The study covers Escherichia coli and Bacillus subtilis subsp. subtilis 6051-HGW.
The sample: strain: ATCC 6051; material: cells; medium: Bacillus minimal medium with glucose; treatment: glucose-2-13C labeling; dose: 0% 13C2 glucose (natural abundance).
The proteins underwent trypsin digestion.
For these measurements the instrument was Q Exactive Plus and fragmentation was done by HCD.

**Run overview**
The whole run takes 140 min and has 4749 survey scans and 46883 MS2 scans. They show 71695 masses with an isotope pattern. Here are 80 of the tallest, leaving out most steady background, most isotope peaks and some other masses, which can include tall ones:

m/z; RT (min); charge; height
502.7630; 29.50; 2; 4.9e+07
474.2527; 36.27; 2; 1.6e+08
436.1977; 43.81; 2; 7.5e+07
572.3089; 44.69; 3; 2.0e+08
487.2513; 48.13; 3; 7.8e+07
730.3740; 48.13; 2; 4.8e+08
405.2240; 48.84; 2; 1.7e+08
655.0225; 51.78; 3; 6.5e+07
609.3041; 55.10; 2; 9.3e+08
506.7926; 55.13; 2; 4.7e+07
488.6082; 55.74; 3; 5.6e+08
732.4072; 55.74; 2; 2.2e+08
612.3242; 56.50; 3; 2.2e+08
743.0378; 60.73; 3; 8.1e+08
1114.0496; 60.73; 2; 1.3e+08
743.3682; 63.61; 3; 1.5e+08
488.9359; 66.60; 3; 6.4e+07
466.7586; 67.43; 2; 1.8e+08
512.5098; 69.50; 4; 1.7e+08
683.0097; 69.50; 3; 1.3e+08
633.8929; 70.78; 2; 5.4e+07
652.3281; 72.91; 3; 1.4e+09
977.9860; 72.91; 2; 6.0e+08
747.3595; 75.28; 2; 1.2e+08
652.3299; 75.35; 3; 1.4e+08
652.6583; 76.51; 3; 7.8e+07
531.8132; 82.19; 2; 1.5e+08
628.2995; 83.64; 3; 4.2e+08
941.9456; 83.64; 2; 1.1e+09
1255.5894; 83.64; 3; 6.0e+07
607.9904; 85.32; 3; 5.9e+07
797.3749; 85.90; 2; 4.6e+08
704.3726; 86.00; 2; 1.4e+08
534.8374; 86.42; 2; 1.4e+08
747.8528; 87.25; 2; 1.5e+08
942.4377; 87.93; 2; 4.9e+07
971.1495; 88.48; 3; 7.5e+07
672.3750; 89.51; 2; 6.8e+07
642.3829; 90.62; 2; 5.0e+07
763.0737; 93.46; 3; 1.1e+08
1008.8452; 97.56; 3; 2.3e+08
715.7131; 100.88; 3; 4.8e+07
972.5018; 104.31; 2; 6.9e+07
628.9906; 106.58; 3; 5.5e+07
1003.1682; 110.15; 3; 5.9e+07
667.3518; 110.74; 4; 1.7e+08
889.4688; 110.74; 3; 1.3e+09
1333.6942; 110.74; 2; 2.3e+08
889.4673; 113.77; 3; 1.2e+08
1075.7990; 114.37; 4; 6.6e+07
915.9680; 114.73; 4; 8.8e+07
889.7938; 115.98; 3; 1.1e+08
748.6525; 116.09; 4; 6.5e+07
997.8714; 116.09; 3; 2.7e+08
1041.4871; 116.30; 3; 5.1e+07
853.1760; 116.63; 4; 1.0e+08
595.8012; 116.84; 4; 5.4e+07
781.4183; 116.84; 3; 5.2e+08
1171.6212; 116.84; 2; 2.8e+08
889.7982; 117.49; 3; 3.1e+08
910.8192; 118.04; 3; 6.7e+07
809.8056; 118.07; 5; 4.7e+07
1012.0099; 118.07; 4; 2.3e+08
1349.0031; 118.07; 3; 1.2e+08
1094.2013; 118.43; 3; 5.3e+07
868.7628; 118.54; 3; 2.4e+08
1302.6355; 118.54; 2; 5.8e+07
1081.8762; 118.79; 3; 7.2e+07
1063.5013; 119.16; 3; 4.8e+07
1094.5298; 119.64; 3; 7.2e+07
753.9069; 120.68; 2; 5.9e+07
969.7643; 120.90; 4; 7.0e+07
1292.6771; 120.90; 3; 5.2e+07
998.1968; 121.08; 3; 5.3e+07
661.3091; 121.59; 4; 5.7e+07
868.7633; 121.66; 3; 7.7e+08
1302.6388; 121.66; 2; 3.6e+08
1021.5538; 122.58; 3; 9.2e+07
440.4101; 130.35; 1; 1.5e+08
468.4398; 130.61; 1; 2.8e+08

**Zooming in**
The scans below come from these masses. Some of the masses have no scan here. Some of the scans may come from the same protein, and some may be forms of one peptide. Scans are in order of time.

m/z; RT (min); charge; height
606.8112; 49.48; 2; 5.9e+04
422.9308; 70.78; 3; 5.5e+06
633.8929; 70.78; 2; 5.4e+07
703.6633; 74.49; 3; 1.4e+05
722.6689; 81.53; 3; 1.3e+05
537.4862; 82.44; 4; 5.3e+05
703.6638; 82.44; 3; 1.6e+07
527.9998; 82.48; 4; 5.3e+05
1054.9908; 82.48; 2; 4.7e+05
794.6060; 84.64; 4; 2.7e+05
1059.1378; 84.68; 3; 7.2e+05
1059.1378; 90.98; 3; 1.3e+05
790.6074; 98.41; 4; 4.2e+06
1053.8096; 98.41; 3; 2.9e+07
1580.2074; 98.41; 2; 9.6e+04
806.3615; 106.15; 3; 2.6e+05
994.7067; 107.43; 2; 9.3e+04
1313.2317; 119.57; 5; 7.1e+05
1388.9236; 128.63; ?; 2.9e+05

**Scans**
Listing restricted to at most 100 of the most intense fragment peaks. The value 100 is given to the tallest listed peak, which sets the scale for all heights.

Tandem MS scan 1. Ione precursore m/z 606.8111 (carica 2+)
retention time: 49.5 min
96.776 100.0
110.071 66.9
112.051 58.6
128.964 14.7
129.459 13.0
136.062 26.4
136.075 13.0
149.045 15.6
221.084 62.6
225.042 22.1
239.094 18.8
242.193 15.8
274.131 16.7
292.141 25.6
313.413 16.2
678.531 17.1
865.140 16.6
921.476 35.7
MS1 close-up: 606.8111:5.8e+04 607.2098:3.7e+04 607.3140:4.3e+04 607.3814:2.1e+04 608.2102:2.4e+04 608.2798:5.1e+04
Labelled peaks:
ion	m/z
y(7)	921.476
b(3) +GPH	292.141
b(3)-H2O	274.131
H immonium	110.071
Putative peptide: GPHFFTLHEK
Confidence: 60%
Close rivals: something unlisted 40%

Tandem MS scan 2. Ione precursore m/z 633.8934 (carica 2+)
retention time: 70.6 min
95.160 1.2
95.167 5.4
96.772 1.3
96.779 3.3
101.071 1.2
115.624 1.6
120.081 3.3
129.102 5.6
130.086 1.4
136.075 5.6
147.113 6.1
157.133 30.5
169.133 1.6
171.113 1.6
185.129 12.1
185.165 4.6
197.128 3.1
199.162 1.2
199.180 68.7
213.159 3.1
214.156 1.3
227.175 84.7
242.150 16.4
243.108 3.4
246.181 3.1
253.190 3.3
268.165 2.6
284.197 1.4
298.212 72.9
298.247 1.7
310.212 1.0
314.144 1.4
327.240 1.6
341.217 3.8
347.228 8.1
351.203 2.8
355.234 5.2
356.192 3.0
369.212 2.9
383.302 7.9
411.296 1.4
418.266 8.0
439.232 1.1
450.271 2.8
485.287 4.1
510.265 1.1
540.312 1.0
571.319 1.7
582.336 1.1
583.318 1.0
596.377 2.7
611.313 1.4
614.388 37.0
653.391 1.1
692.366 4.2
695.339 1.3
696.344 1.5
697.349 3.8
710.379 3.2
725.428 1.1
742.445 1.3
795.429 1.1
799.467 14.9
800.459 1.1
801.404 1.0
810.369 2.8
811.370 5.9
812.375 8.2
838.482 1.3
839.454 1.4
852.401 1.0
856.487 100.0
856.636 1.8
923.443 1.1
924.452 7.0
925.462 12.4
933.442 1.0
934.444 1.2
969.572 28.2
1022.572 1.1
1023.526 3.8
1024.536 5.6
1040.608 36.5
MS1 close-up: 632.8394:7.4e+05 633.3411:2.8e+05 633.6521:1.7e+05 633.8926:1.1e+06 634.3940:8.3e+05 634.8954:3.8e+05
Labelled peaks:
ion	m/z
y(1) +K	147.113
y(2) +V	246.181
y(3) +T	347.228
y(4) +A	418.266
y(6) +PV	614.388
y(7) +Q	742.445
y(8) +G	799.467
y(9) +G	856.487
y(10) +I	969.572
y(10) 2+	485.287
y(11) +A	1040.608
b(2) +LL	227.175
b(3) +A	298.212
b(4) +I	411.296
b(7) +GGQ	653.391
y(1)-H2O	129.102
y(1)-NH3	130.086
y(6)-H2O	596.377
y(9)-H2O	838.482
y(9)-NH3	839.454
a(2)	199.180
a(4)	383.302
int. LA-CO	157.133
int. PV-CO	169.133
int. IG	171.113
int. LA	185.129
int. PV	197.128
int. AIG	242.150
int. GGQ	243.108
int. PVA	268.165
int. LAIG	355.234
int. IGGQ	356.192
int. PVAT	369.212
Q immonium	101.071
Putative peptide: LLAIGGQPVATVK
Confidence: 99%

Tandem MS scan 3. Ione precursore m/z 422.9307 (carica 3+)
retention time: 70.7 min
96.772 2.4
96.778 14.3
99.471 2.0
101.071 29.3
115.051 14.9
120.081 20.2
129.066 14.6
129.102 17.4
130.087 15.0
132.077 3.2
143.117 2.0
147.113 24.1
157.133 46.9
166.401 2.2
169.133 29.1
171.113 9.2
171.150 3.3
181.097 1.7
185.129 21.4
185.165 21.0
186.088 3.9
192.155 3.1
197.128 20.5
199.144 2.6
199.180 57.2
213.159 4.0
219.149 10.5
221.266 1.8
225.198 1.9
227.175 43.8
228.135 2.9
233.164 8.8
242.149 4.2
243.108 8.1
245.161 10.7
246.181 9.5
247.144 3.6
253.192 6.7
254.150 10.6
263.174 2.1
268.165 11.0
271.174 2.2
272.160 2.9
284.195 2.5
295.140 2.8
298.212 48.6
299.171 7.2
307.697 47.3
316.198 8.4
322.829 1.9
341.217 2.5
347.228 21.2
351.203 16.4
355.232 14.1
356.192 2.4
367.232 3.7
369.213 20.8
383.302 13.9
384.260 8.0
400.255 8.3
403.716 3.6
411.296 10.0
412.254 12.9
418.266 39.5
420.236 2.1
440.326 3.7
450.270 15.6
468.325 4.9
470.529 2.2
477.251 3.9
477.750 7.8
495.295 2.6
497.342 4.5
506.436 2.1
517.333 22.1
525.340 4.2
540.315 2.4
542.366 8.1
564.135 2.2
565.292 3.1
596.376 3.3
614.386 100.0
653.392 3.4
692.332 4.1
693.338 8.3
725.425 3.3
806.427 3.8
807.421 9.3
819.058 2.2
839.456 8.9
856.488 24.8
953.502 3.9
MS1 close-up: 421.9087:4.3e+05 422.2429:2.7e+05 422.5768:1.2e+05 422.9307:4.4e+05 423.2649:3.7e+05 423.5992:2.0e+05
The same neutral mass as scan 2, at another charge and at about the same time. The peaks in common include that scan's b(4), b(7), y(1), y(2), y(3), y(4), y(6) and y(9).
Labelled peaks:
ion	m/z
y(1) +K	147.113
y(2) +V	246.181
y(3) +T	347.228
y(4) +A	418.266
y(5) +V	517.333
y(6) +P	614.386
y(6) 2+	307.697
y(9) +GGQ	856.488
b(2) +LL	227.175
b(3) +A	298.212
b(4) +I	411.296
b(6) +GG	525.340
b(7) +Q	653.392
y(1)-H2O	129.102
y(1)-NH3	130.087
y(4)-H2O	400.255
y(6)-H2O	596.376
y(7)-NH3	725.425
y(9)-NH3	839.456
y(9)-NH3 2+	420.236
a(2)	199.180
a(4)	383.302
a(6)	497.342
int. GG	115.051
int. IG-CO	143.117
int. LA-CO	157.133
int. PV-CO	169.133
int. IG	171.113
int. LA	185.129
int. GQ	186.088
int. PV	197.128
int. IGG	228.135
int. AIG	242.149
int. GGQ	243.108
int. VAT-H2O	254.150
int. PVA	268.165
int. VAT	272.160
int. AIGG	299.171
int. LAIG	355.232
int. IGGQ	356.192
int. PVAT	369.213
Q immonium	101.071
Putative peptide: LLAIGGQPVATVK
Confidence: 99%

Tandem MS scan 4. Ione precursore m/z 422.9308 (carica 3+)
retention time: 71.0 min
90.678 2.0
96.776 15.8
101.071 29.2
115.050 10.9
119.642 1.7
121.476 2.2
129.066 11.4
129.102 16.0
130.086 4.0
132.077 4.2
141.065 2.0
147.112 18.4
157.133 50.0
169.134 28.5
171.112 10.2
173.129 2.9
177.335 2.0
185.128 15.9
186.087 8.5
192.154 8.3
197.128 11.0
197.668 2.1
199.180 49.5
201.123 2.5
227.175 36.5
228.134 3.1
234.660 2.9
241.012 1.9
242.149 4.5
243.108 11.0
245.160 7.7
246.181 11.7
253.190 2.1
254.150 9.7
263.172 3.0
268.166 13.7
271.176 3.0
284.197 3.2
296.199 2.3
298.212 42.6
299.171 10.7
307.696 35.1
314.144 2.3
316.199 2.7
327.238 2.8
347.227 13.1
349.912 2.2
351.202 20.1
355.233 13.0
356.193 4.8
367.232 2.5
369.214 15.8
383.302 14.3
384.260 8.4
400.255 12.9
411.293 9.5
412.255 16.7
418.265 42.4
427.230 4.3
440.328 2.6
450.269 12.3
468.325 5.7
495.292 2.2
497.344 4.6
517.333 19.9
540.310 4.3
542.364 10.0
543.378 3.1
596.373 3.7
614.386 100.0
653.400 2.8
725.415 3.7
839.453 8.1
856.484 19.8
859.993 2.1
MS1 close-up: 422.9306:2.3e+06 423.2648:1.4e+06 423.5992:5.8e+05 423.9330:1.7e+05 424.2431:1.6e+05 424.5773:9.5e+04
Same precursor as scan 3 and at about the same time. The peaks in common include that scan's y(1), y(2), y(3), y(4), y(5), y(6), y(6) 2+ and y(9).
Labelled peaks:
ion	m/z
y(1) +K	147.112
y(2) +V	246.181
y(3) +T	347.227
y(4) +A	418.265
y(5) +V	517.333
y(6) +P	614.386
y(6) 2+	307.696
y(9) +GGQ	856.484
b(2) +LL	227.175
b(3) +A	298.212
b(4) +I	411.293
b(7) +GGQ	653.400
y(1)-H2O	129.102
y(1)-NH3	130.086
y(4)-H2O	400.255
y(4)-NH3 2+	201.123
y(6)-H2O	596.373
y(7)-NH3	725.415
y(9)-NH3	839.453
a(2)	199.180
a(4)	383.302
int. GG	115.050
int. LA-CO	157.133
int. PV-CO	169.134
int. IG	171.112
int. LA	185.128
int. GQ	186.087
int. PV	197.128
int. IGG	228.134
int. AIG	242.149
int. GGQ	243.108
int. PVA	268.166
int. AIGG	299.171
int. LAIG	355.233
int. IGGQ	356.193
int. PVAT	369.214
Q immonium	101.071
Putative peptide: LLAIGGQPVATVK
Confidence: 99%

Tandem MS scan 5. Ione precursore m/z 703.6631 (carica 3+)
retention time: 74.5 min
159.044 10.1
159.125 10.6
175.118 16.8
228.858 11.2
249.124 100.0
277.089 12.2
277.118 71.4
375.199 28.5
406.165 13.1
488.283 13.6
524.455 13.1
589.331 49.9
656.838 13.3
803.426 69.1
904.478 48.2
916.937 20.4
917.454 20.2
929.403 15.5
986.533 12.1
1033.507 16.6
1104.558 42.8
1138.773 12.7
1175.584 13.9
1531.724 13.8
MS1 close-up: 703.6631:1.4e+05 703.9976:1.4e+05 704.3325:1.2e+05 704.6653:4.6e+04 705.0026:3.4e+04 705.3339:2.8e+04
Labelled peaks:
ion	m/z
y(1) +R	175.118
y(3) +AE	375.199
y(4) +I	488.283
y(5) +T	589.331
y(7) +VD	803.426
y(8) +T	904.478
y(9) +E	1033.507
y(10) +A	1104.558
y(11) +A	1175.584
y(12) 2+ +H	656.838
y(16) 2+	916.937
b(2) +FE	277.118
b(3) +E	406.165
a(2)	249.124
Putative peptide: FEELYDHAAETVDTIAER
Confidence: 99%

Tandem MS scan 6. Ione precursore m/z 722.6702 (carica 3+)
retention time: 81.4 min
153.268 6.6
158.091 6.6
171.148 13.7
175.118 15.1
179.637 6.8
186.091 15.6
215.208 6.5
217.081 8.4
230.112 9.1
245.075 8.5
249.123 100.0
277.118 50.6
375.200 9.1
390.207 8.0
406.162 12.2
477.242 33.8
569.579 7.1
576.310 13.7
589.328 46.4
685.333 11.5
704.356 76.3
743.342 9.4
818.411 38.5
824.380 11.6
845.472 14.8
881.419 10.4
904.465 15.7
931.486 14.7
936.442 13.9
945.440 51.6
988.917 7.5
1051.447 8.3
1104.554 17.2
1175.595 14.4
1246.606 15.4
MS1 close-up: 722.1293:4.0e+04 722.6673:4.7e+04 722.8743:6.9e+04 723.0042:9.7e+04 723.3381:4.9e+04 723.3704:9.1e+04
Compared with scan 5, this peptide measures about 57.02 Da heavier. The peaks in common include scan 5's b(2), b(3), y(1), y(3), y(5), y(8), y(10) and y(11). Moved by the same mass, divided by the ion's charge: scan 5's y(12) 2+ to 685.333, y(16) 2+ to 945.440.
Labelled peaks:
ion	m/z
y(1) +R	175.118
y(3) +AE	375.200
y(5) +TI	589.328
y(6) +D	704.356
y(8) +TV	904.465
y(10) +AE	1104.554
y(11) +A	1175.595
y(12) 2+ +H[Carbamidomethyl]	685.333
y(14) 2+ +YD	824.380
y(16) 2+ +EL	945.440
b(2) +FE	277.118
b(3) +E	406.162
y(1)-NH3	158.091
y(16)-H2O 2+	936.442
a(2)	249.123
int. DT	217.081
Putative peptide: FEELYDH[Carbamidomethyl]AAETVDTIAER
Confidence: 75%
Close rivals: something unlisted 25%

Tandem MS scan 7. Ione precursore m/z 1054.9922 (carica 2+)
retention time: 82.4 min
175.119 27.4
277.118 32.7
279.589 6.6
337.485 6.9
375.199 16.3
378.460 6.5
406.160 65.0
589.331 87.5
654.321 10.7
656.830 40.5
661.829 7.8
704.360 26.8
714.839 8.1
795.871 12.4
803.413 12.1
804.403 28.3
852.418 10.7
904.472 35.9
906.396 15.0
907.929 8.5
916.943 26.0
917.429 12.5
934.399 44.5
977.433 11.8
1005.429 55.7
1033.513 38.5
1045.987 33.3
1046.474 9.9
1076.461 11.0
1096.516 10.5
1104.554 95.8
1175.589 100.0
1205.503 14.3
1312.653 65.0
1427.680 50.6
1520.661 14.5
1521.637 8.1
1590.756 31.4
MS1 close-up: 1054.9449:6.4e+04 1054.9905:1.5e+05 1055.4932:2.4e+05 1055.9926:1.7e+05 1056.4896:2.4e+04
Same neutral mass as scan 5, at another charge, but 8 min later. The peaks in common include that scan's y(5), y(7), y(8), y(9), y(10), y(11), y(12) 2+ and y(16) 2+.
Labelled peaks:
ion	m/z
y(1) +R	175.119
y(3) +AE	375.199
y(5) +TI	589.331
y(6) +D	704.360
y(7) +V	803.413
y(8) +T	904.472
y(9) +E	1033.513
y(10) +A	1104.554
y(11) +A	1175.589
y(12) +H	1312.653
y(12) 2+	656.830
y(13) +D	1427.680
y(14) +Y	1590.756
y(14) 2+	795.871
y(15) 2+ +L	852.418
y(16) 2+ +E	916.943
b(2) +FE	277.118
b(3) +E	406.160
b(7)	934.399
b(8) +A	1005.429
b(9) +A	1076.461
b(10) +E	1205.503
b(13) +TVD	1520.661
y(16)-H2O 2+	907.929
a(7)	906.396
a(8)	977.433
precursor-H2O 2+	1045.987
precursor-NH3 2+	1046.474
Putative peptide: FEELYDHAAETVDTIAER
Confidence: 99%

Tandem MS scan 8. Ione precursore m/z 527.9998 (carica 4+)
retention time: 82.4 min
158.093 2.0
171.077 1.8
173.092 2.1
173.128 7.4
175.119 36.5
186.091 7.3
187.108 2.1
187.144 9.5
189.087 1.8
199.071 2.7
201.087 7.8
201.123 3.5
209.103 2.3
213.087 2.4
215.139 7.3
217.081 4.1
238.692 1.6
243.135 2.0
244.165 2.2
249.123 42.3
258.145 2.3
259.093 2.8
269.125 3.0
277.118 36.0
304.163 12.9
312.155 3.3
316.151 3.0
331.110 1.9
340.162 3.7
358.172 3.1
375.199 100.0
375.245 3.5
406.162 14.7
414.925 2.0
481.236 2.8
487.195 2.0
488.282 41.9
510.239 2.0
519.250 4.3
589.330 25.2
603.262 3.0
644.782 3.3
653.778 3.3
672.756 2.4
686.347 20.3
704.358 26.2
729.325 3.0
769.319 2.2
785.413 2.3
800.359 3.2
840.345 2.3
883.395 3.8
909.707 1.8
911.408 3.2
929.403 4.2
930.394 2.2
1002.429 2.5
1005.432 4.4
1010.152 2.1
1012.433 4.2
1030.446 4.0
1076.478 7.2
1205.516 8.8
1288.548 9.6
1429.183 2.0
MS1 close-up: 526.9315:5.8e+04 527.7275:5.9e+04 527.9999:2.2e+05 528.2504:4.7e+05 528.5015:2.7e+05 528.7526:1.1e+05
Same neutral mass as scan 7, at another charge and at about the same time. The peaks in common include that scan's b(3), b(8), b(9), b(10), y(1), y(3), y(5) and y(6).
Labelled peaks:
ion	m/z
y(1) +R	175.119
y(2) +E	304.163
y(3) +A	375.199
y(4) +I	488.282
y(5) +T	589.330
y(6) +D	704.358
b(2) +FE	277.118
b(3) +E	406.162
b(4) +L	519.250
b(8)	1005.432
b(9) +A	1076.478
b(10) +E	1205.516
b(10) 2+	603.262
b(11) 2+ +T	653.778
y(1)-NH3	158.093
y(3)-NH3	358.172
y(6)-H2O	686.347
y(7)-H2O	785.413
b(11)-H2O	1288.548
b(11)-H2O 2+	644.782
a(2)	249.123
int. AE-CO	173.092
int. TV-CO	173.128
int. TI-CO	187.144
int. DT-CO	189.087
int. DT-H2O	199.071
int. AE	201.087
int. TV	201.123
int. HA	209.103
int. TI	215.139
int. DT	217.081
int. EL	243.135
int. EE	259.093
int. TVD	316.151
int. YDHA	487.195
Putative peptide: FEELYDHAAETVDTIAER
Confidence: 99%

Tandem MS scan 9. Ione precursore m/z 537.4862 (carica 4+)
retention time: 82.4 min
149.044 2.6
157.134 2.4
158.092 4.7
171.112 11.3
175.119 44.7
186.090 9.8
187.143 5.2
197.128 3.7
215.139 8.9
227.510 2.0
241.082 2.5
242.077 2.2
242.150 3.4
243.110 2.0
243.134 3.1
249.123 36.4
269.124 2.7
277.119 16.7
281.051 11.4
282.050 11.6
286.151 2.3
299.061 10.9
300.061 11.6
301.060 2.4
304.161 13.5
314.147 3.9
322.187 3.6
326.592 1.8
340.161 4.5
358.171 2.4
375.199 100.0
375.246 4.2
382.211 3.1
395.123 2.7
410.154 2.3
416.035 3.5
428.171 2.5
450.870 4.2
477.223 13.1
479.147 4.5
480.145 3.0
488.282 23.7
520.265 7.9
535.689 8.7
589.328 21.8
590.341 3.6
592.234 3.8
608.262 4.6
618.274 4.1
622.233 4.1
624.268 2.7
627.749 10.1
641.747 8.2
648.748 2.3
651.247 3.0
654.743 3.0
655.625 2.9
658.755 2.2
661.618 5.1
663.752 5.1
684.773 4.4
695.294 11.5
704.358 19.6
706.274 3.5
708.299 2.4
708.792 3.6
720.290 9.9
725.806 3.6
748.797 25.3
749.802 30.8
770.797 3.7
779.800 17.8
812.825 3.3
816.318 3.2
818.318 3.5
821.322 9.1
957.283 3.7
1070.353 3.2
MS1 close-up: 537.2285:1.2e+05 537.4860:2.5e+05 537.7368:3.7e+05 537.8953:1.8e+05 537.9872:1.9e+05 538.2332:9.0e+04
Labelled peaks:
ion	m/z
y(1) +R	175.119
y(2) +E	304.161
y(3) +A	375.199
y(4) +I	488.282
y(5) +T	589.328
y(6) +D	704.358
y(16) 3+	624.268
b(2) +FE	277.119
b(10) 2+	622.233
b(13) 2+ +TVD	779.800
y(1)-NH3	158.092
y(2)-H2O	286.151
y(3)-NH3	358.171
b(11)-H2O 2+	663.752
b(13)-H2O 2+	770.797
b(14)-H2O 2+	821.322
a(2)	249.123
int. TI-CO	187.143
int. TI-H2O	197.128
int. TI	215.139
Putative peptide: FEELYDHAAETVDTIAER + a calcium ion in place of two protons (+37.947 Da) (site open)
Confidence: 40%
Close rivals: something unlisted 60%

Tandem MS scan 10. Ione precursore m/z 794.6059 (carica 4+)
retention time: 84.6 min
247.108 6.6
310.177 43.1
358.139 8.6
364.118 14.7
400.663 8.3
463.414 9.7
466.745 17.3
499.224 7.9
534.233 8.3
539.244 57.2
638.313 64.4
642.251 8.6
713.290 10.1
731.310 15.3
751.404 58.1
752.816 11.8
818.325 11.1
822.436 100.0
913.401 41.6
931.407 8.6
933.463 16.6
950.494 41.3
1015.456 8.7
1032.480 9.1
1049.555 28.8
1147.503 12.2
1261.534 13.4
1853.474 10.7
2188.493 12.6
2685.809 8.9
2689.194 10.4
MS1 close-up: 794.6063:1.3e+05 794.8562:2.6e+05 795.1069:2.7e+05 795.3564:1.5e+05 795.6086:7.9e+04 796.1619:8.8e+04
Labelled peaks:
ion	m/z
y(2) +YK	310.177
y(4) +ND	539.244
y(5) +V	638.313
y(6) +L	751.404
y(7) +A	822.436
y(8) +Q	950.494
y(9) +V	1049.555
b(6)	731.310
b(7) +S	818.325
b(8) +I	931.407
b(9) +T	1032.480
b(10) +D	1147.503
b(12) +GG	1261.534
b(14) 2+ +NE	752.816
y(8)-NH3	933.463
y(8)-H2O 2+	466.745
b(5)-H2O	642.251
b(6)-H2O	713.290
b(7)-H2O 2+	400.663
b(8)-H2O	913.401
int. GGNE	358.139
int. SEM[Oxidation]	364.118
Putative peptide: EYTEHASITDGGNETSASEM[Oxidation]VQALVNDYK
Confidence: 99%

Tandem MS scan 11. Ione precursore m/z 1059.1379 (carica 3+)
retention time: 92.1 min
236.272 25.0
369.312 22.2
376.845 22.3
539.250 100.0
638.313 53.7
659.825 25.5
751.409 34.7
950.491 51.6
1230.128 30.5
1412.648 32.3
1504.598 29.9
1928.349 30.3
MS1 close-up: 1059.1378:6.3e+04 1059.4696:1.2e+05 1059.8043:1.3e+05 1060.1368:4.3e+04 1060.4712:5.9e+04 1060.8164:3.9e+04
The same neutral mass as scan 10, in a different charge state, but 8 min later. Recurring here: scan 10's y(4), y(5), y(6) and y(8).
Labelled peaks:
ion	m/z
y(4)	539.250
y(5) +V	638.313
y(6) +L	751.409
y(8) +QA	950.491
y(12)	1412.648
b(14)	1504.598
Putative peptide: EYTEHASITDGGNETSASEM[Oxidation]VQALVNDYK
Confidence: 60%
Close rivals: something unlisted 40%

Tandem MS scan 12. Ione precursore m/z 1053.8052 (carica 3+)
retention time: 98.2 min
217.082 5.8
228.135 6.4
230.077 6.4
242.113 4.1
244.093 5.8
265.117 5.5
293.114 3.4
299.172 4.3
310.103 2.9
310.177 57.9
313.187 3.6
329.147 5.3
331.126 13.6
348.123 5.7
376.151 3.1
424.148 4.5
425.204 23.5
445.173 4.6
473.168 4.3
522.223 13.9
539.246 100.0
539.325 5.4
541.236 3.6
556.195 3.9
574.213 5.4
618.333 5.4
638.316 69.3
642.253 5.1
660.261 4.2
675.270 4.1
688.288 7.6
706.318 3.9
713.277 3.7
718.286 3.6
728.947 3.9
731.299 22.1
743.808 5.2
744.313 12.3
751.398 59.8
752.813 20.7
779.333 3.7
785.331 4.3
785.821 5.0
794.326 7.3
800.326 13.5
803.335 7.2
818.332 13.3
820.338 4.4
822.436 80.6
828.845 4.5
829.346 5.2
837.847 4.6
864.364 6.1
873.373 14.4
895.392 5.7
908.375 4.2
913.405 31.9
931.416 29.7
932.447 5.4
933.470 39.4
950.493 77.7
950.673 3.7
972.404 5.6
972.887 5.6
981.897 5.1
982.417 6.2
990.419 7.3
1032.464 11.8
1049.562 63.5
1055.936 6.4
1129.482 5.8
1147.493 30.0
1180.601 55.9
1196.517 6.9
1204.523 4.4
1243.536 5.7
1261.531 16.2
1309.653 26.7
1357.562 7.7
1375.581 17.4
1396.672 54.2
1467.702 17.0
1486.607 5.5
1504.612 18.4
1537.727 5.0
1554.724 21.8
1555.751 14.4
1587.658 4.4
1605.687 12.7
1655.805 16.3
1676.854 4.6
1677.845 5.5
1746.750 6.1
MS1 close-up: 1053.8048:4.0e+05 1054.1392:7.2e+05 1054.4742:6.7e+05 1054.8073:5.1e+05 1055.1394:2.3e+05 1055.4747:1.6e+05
Against scan 10, this peptide measures about 16.00 Da lighter. The peaks in common include scan 10's b(14) 2+, y(2), y(4), y(5), y(6), y(7), y(8) and y(9).
Labelled peaks:
ion	m/z
y(2) +YK	310.177
y(3) +D	425.204
y(4) +N	539.246
y(5) +V	638.316
y(6) +L	751.398
y(7) +A	822.436
y(8) +Q	950.493
y(9) +V	1049.562
y(10) +M	1180.601
y(11) +E	1309.653
y(12) +S	1396.672
y(13) +A	1467.702
y(14) +S	1554.724
y(15) +T	1655.805
b(2) +EY	293.114
b(5) +TEH	660.261
b(6) +A	731.299
b(7) +S	818.332
b(8) +I	931.416
b(9) +T	1032.464
b(10) +D	1147.493
b(11) +G	1204.523
b(12) +G	1261.531
b(13) +N	1375.581
b(13) 2+	688.288
b(14) +E	1504.612
b(14) 2+	752.813
b(15) +T	1605.687
b(15) 2+	803.335
b(19) 2+	990.419
b(20) 2+ +M	1055.936
y(4)-NH3	522.223
y(8)-NH3	933.470
y(14)-NH3	1537.727
b(3)-H2O	376.151
b(5)-H2O	642.253
b(7)-H2O	800.326
b(8)-H2O	913.405
b(10)-H2O	1129.482
b(12)-H2O	1243.536
b(13)-H2O	1357.562
b(14)-H2O	1486.607
b(14)-H2O 2+	743.808
b(15)-H2O	1587.658
b(15)-H2O 2+	794.326
b(16)-H2O 2+	837.847
b(17)-H2O 2+	873.373
b(19)-NH3 2+	981.897
a(2)	265.117
int. TD	217.082
int. VQ	228.135
int. ND	230.077
int. NE	244.093
int. VQA	299.172
int. QAL	313.187
int. VND	329.147
int. TDGG	331.126
int. SEM	348.123
Putative peptide: EYTEHASITDGGNETSASEMVQALVNDYK
Confidence: 99%

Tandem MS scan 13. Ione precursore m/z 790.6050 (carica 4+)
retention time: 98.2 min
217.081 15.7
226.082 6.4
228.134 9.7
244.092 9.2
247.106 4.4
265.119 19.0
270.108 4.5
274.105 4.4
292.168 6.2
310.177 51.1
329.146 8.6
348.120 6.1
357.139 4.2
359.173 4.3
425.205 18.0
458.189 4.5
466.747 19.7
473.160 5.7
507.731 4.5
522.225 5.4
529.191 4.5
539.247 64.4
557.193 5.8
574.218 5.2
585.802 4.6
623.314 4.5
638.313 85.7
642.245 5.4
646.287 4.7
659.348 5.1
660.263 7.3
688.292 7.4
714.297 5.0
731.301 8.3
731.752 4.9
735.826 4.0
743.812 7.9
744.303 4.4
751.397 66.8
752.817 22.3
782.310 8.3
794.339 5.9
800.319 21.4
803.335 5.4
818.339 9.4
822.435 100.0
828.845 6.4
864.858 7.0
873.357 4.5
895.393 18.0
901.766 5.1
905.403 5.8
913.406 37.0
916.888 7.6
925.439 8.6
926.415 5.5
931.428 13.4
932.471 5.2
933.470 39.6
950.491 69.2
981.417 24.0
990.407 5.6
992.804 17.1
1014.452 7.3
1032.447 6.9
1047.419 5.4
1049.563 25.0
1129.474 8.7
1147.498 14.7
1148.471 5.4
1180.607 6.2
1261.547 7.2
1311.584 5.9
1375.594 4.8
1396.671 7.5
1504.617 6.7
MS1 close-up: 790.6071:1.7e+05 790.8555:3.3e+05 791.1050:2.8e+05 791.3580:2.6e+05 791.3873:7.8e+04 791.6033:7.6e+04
Same neutral mass as scan 12, at another charge and at about the same time. Recurring here: scan 12's y(4), y(5), y(6), y(7), y(8), y(9), y(10) and y(12).
Labelled peaks:
ion	m/z
y(2) +YK	310.177
y(3) +D	425.205
y(4) +N	539.247
y(5) +V	638.313
y(6) +L	751.397
y(7) +A	822.435
y(8) +Q	950.491
y(9) +V	1049.563
y(10) +M	1180.607
y(12) +SE	1396.671
b(5)	660.263
b(6) +A	731.301
b(7) +S	818.339
b(8) +I	931.428
b(9) +T	1032.447
b(10) +D	1147.498
b(12) +GG	1261.547
b(13) +N	1375.594
b(13) 2+	688.292
b(14) +E	1504.617
b(14) 2+	752.817
b(15) 2+ +T	803.335
b(19) 2+	990.407
y(2)-H2O	292.168
y(4)-NH3	522.225
y(8)-H2O	932.471
y(8)-NH3	933.470
y(8)-H2O 2+	466.747
b(5)-H2O	642.245
b(7)-H2O	800.319
b(8)-H2O	913.406
b(9)-H2O	1014.452
b(9)-H2O 2+	507.731
b(10)-H2O	1129.474
b(14)-H2O 2+	743.812
b(14)-NH3 2+	744.303
b(15)-H2O 2+	794.339
b(17)-H2O 2+	873.357
b(18)-H2O 2+	916.888
b(19)-H2O 2+	981.417
b(20)-NH3 2+	1047.419
a(2)	265.119
int. TD	217.081
int. NE-H2O	226.082
int. VQ	228.134
int. NE	244.092
int. TDG	274.105
int. VND	329.146
int. SEM	348.120
int. MVQ	359.173
Putative peptide: EYTEHASITDGGNETSASEMVQALVNDYK
Confidence: 99%

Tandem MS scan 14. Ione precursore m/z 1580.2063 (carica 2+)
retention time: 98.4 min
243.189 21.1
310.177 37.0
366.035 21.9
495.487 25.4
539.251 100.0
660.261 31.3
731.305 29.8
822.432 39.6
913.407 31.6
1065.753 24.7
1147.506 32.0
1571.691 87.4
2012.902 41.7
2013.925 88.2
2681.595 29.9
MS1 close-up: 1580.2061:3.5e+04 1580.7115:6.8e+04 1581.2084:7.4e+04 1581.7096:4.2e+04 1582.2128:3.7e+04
Same neutral mass as scan 12, in a different charge state and at about the same time. Recurring here: scan 12's b(5), b(6), b(10), y(2), y(4) and y(7).
Labelled peaks:
ion	m/z
y(2) +YK	310.177
y(4) +ND	539.251
y(7) +ALV	822.432
y(19)	2012.902
b(5)	660.261
b(6) +A	731.305
b(10)	1147.506
b(8)-H2O	913.407
precursor-NH3 2+	1571.691
Putative peptide: EYTEHASITDGGNETSASEMVQALVNDYK
Confidence: 60%
Close rivals: something unlisted 40%

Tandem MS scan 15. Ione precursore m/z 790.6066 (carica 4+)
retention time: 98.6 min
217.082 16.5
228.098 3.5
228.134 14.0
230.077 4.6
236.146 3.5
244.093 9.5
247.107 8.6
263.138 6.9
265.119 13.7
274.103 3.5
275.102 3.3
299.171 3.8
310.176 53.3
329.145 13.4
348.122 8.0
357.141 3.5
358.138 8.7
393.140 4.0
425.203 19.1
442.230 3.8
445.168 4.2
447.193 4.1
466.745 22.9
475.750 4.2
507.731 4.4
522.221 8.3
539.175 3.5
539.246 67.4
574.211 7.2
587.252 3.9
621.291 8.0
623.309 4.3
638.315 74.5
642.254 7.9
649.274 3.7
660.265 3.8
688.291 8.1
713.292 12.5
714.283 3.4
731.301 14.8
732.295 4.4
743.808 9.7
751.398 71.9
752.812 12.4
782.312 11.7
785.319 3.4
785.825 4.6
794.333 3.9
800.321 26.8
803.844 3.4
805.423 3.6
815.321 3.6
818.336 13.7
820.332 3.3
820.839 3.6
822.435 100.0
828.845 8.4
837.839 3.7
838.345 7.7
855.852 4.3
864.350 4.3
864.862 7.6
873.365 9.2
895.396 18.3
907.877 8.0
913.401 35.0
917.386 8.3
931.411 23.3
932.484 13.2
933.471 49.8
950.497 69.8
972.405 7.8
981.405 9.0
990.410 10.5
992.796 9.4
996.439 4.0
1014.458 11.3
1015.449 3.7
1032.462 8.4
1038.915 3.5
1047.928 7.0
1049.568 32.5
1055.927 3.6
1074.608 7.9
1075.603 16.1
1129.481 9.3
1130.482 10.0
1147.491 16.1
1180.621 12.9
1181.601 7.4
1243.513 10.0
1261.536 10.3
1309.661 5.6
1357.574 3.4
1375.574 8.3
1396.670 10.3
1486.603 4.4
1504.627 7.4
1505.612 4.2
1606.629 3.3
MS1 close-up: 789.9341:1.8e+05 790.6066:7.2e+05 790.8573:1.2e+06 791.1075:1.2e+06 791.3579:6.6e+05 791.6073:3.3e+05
Same neutral mass as scan 12, at another charge and at about the same time. Shared peaks include scan 12's y(3), y(4), y(5), y(6), y(7), y(8), y(9) and y(12).
Labelled peaks:
ion	m/z
y(2) +YK	310.176
y(3) +D	425.203
y(4) +N	539.246
y(5) +V	638.315
y(6) +L	751.398
y(7) +A	822.435
y(8) +Q	950.497
y(8) 2+	475.750
y(9) +V	1049.568
y(12) +SEM	1396.670
b(5)	660.265
b(6) +A	731.301
b(7) +S	818.336
b(8) +I	931.411
b(9) +T	1032.462
b(10) +D	1147.491
b(12) +GG	1261.536
b(13) +N	1375.574
b(13) 2+	688.291
b(14) +E	1504.627
b(14) 2+	752.812
b(19) 2+	990.410
b(20) 2+ +M	1055.927
y(4)-NH3	522.221
y(5)-NH3	621.291
y(8)-H2O	932.484
y(8)-NH3	933.471
y(8)-H2O 2+	466.745
b(2)-H2O	275.102
b(5)-H2O	642.254
b(6)-H2O	713.292
b(7)-H2O	800.321
b(8)-H2O	913.401
b(9)-H2O	1014.458
b(9)-H2O 2+	507.731
b(10)-H2O	1129.481
b(12)-H2O	1243.513
b(13)-H2O	1357.574
b(14)-H2O	1486.603
b(14)-H2O 2+	743.808
b(15)-H2O 2+	794.333
b(16)-NH3 2+	838.345
b(17)-H2O 2+	873.365
b(19)-H2O 2+	981.405
a(2)	265.119
int. TD	217.082
int. VQ	228.134
int. ND	230.077
int. NE	244.093
int. TDG	274.103
int. VQA	299.171
int. VND	329.145
int. SEM	348.122
int. GGNE	358.138
int. NDY	393.140
int. LVND	442.230
int. SEMV	447.193
b(10)-H2O isotope	1130.482
Putative peptide: EYTEHASITDGGNETSASEMVQALVNDYK
Confidence: 99%

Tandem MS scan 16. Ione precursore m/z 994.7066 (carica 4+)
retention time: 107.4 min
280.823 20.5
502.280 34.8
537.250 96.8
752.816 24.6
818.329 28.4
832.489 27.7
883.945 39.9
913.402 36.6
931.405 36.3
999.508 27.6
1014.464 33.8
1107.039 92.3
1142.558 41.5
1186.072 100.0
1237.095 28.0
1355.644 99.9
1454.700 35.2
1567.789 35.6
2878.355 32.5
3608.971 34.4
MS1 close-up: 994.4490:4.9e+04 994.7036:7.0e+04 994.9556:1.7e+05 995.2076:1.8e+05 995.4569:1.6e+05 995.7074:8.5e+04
Labelled peaks:
ion	m/z
y(5)	537.250
y(11)	1355.644
y(12) +V	1454.700
y(13) +L	1567.789
y(15) 2+ +QA	883.945
y(19) 2+	1107.039
y(20) 2+ +A	1142.558
y(21) 2+ +S	1186.072
b(7)	818.329
b(8) +I	931.405
b(14) 2+	752.816
b(8)-H2O	913.402
Putative peptide: EYTEHASITDGGNETSASEMVQALVNDYK[Carbamidomethyl]QISSESK
Confidence: 35%
Close rivals: something unlisted 65%

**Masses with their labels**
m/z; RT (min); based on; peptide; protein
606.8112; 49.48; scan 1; GPHFFTLHEK (uncertain); mrgA, if the peptide is right
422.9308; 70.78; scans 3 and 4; LLAIGGQPVATVK; mrgA
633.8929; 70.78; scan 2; LLAIGGQPVATVK; mrgA
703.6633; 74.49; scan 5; FEELYDHAAETVDTIAER; mrgA
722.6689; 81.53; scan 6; FEELYDH[Carbamidomethyl]AAETVDTIAER (uncertain); mrgA, if the peptide is right
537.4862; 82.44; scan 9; FEELYDHAAETVDTIAER and a calcium ion in place of two protons (+37.947 Da), position not fixed by the fragments (only a guess); mrgA, if the peptide is right
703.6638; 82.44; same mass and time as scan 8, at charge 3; FEELYDHAAETVDTIAER; mrgA
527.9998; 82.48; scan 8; FEELYDHAAETVDTIAER; mrgA
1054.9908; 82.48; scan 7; FEELYDHAAETVDTIAER; mrgA
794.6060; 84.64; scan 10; EYTEHASITDGGNETSASEM[Oxidation]VQALVNDYK; mrgA
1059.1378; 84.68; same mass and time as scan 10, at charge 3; EYTEHASITDGGNETSASEM[Oxidation]VQALVNDYK; mrgA
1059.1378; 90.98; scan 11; EYTEHASITDGGNETSASEM[Oxidation]VQALVNDYK (uncertain); mrgA, if the peptide is right
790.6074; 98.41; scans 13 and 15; EYTEHASITDGGNETSASEMVQALVNDYK; mrgA
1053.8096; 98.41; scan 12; EYTEHASITDGGNETSASEMVQALVNDYK; mrgA
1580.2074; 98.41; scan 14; EYTEHASITDGGNETSASEMVQALVNDYK (uncertain); mrgA, if the peptide is right
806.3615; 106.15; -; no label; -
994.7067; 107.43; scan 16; EYTEHASITDGGNETSASEMVQALVNDYK[Carbamidomethyl]QISSESK (only a guess); mrgA, if the peptide is right
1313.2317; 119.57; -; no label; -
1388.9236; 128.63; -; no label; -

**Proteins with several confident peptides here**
- Scans 2, 3, 4, 5, 7, 8, 10, 12, 13 and 15: 3 peptides of Metalloregulation DNA-binding stress protein (mrgA, P37960). These scans cover residues 50-109 of its 153 residues. Scans 1, 6, 9, 11, 14 and 16 may belong here too.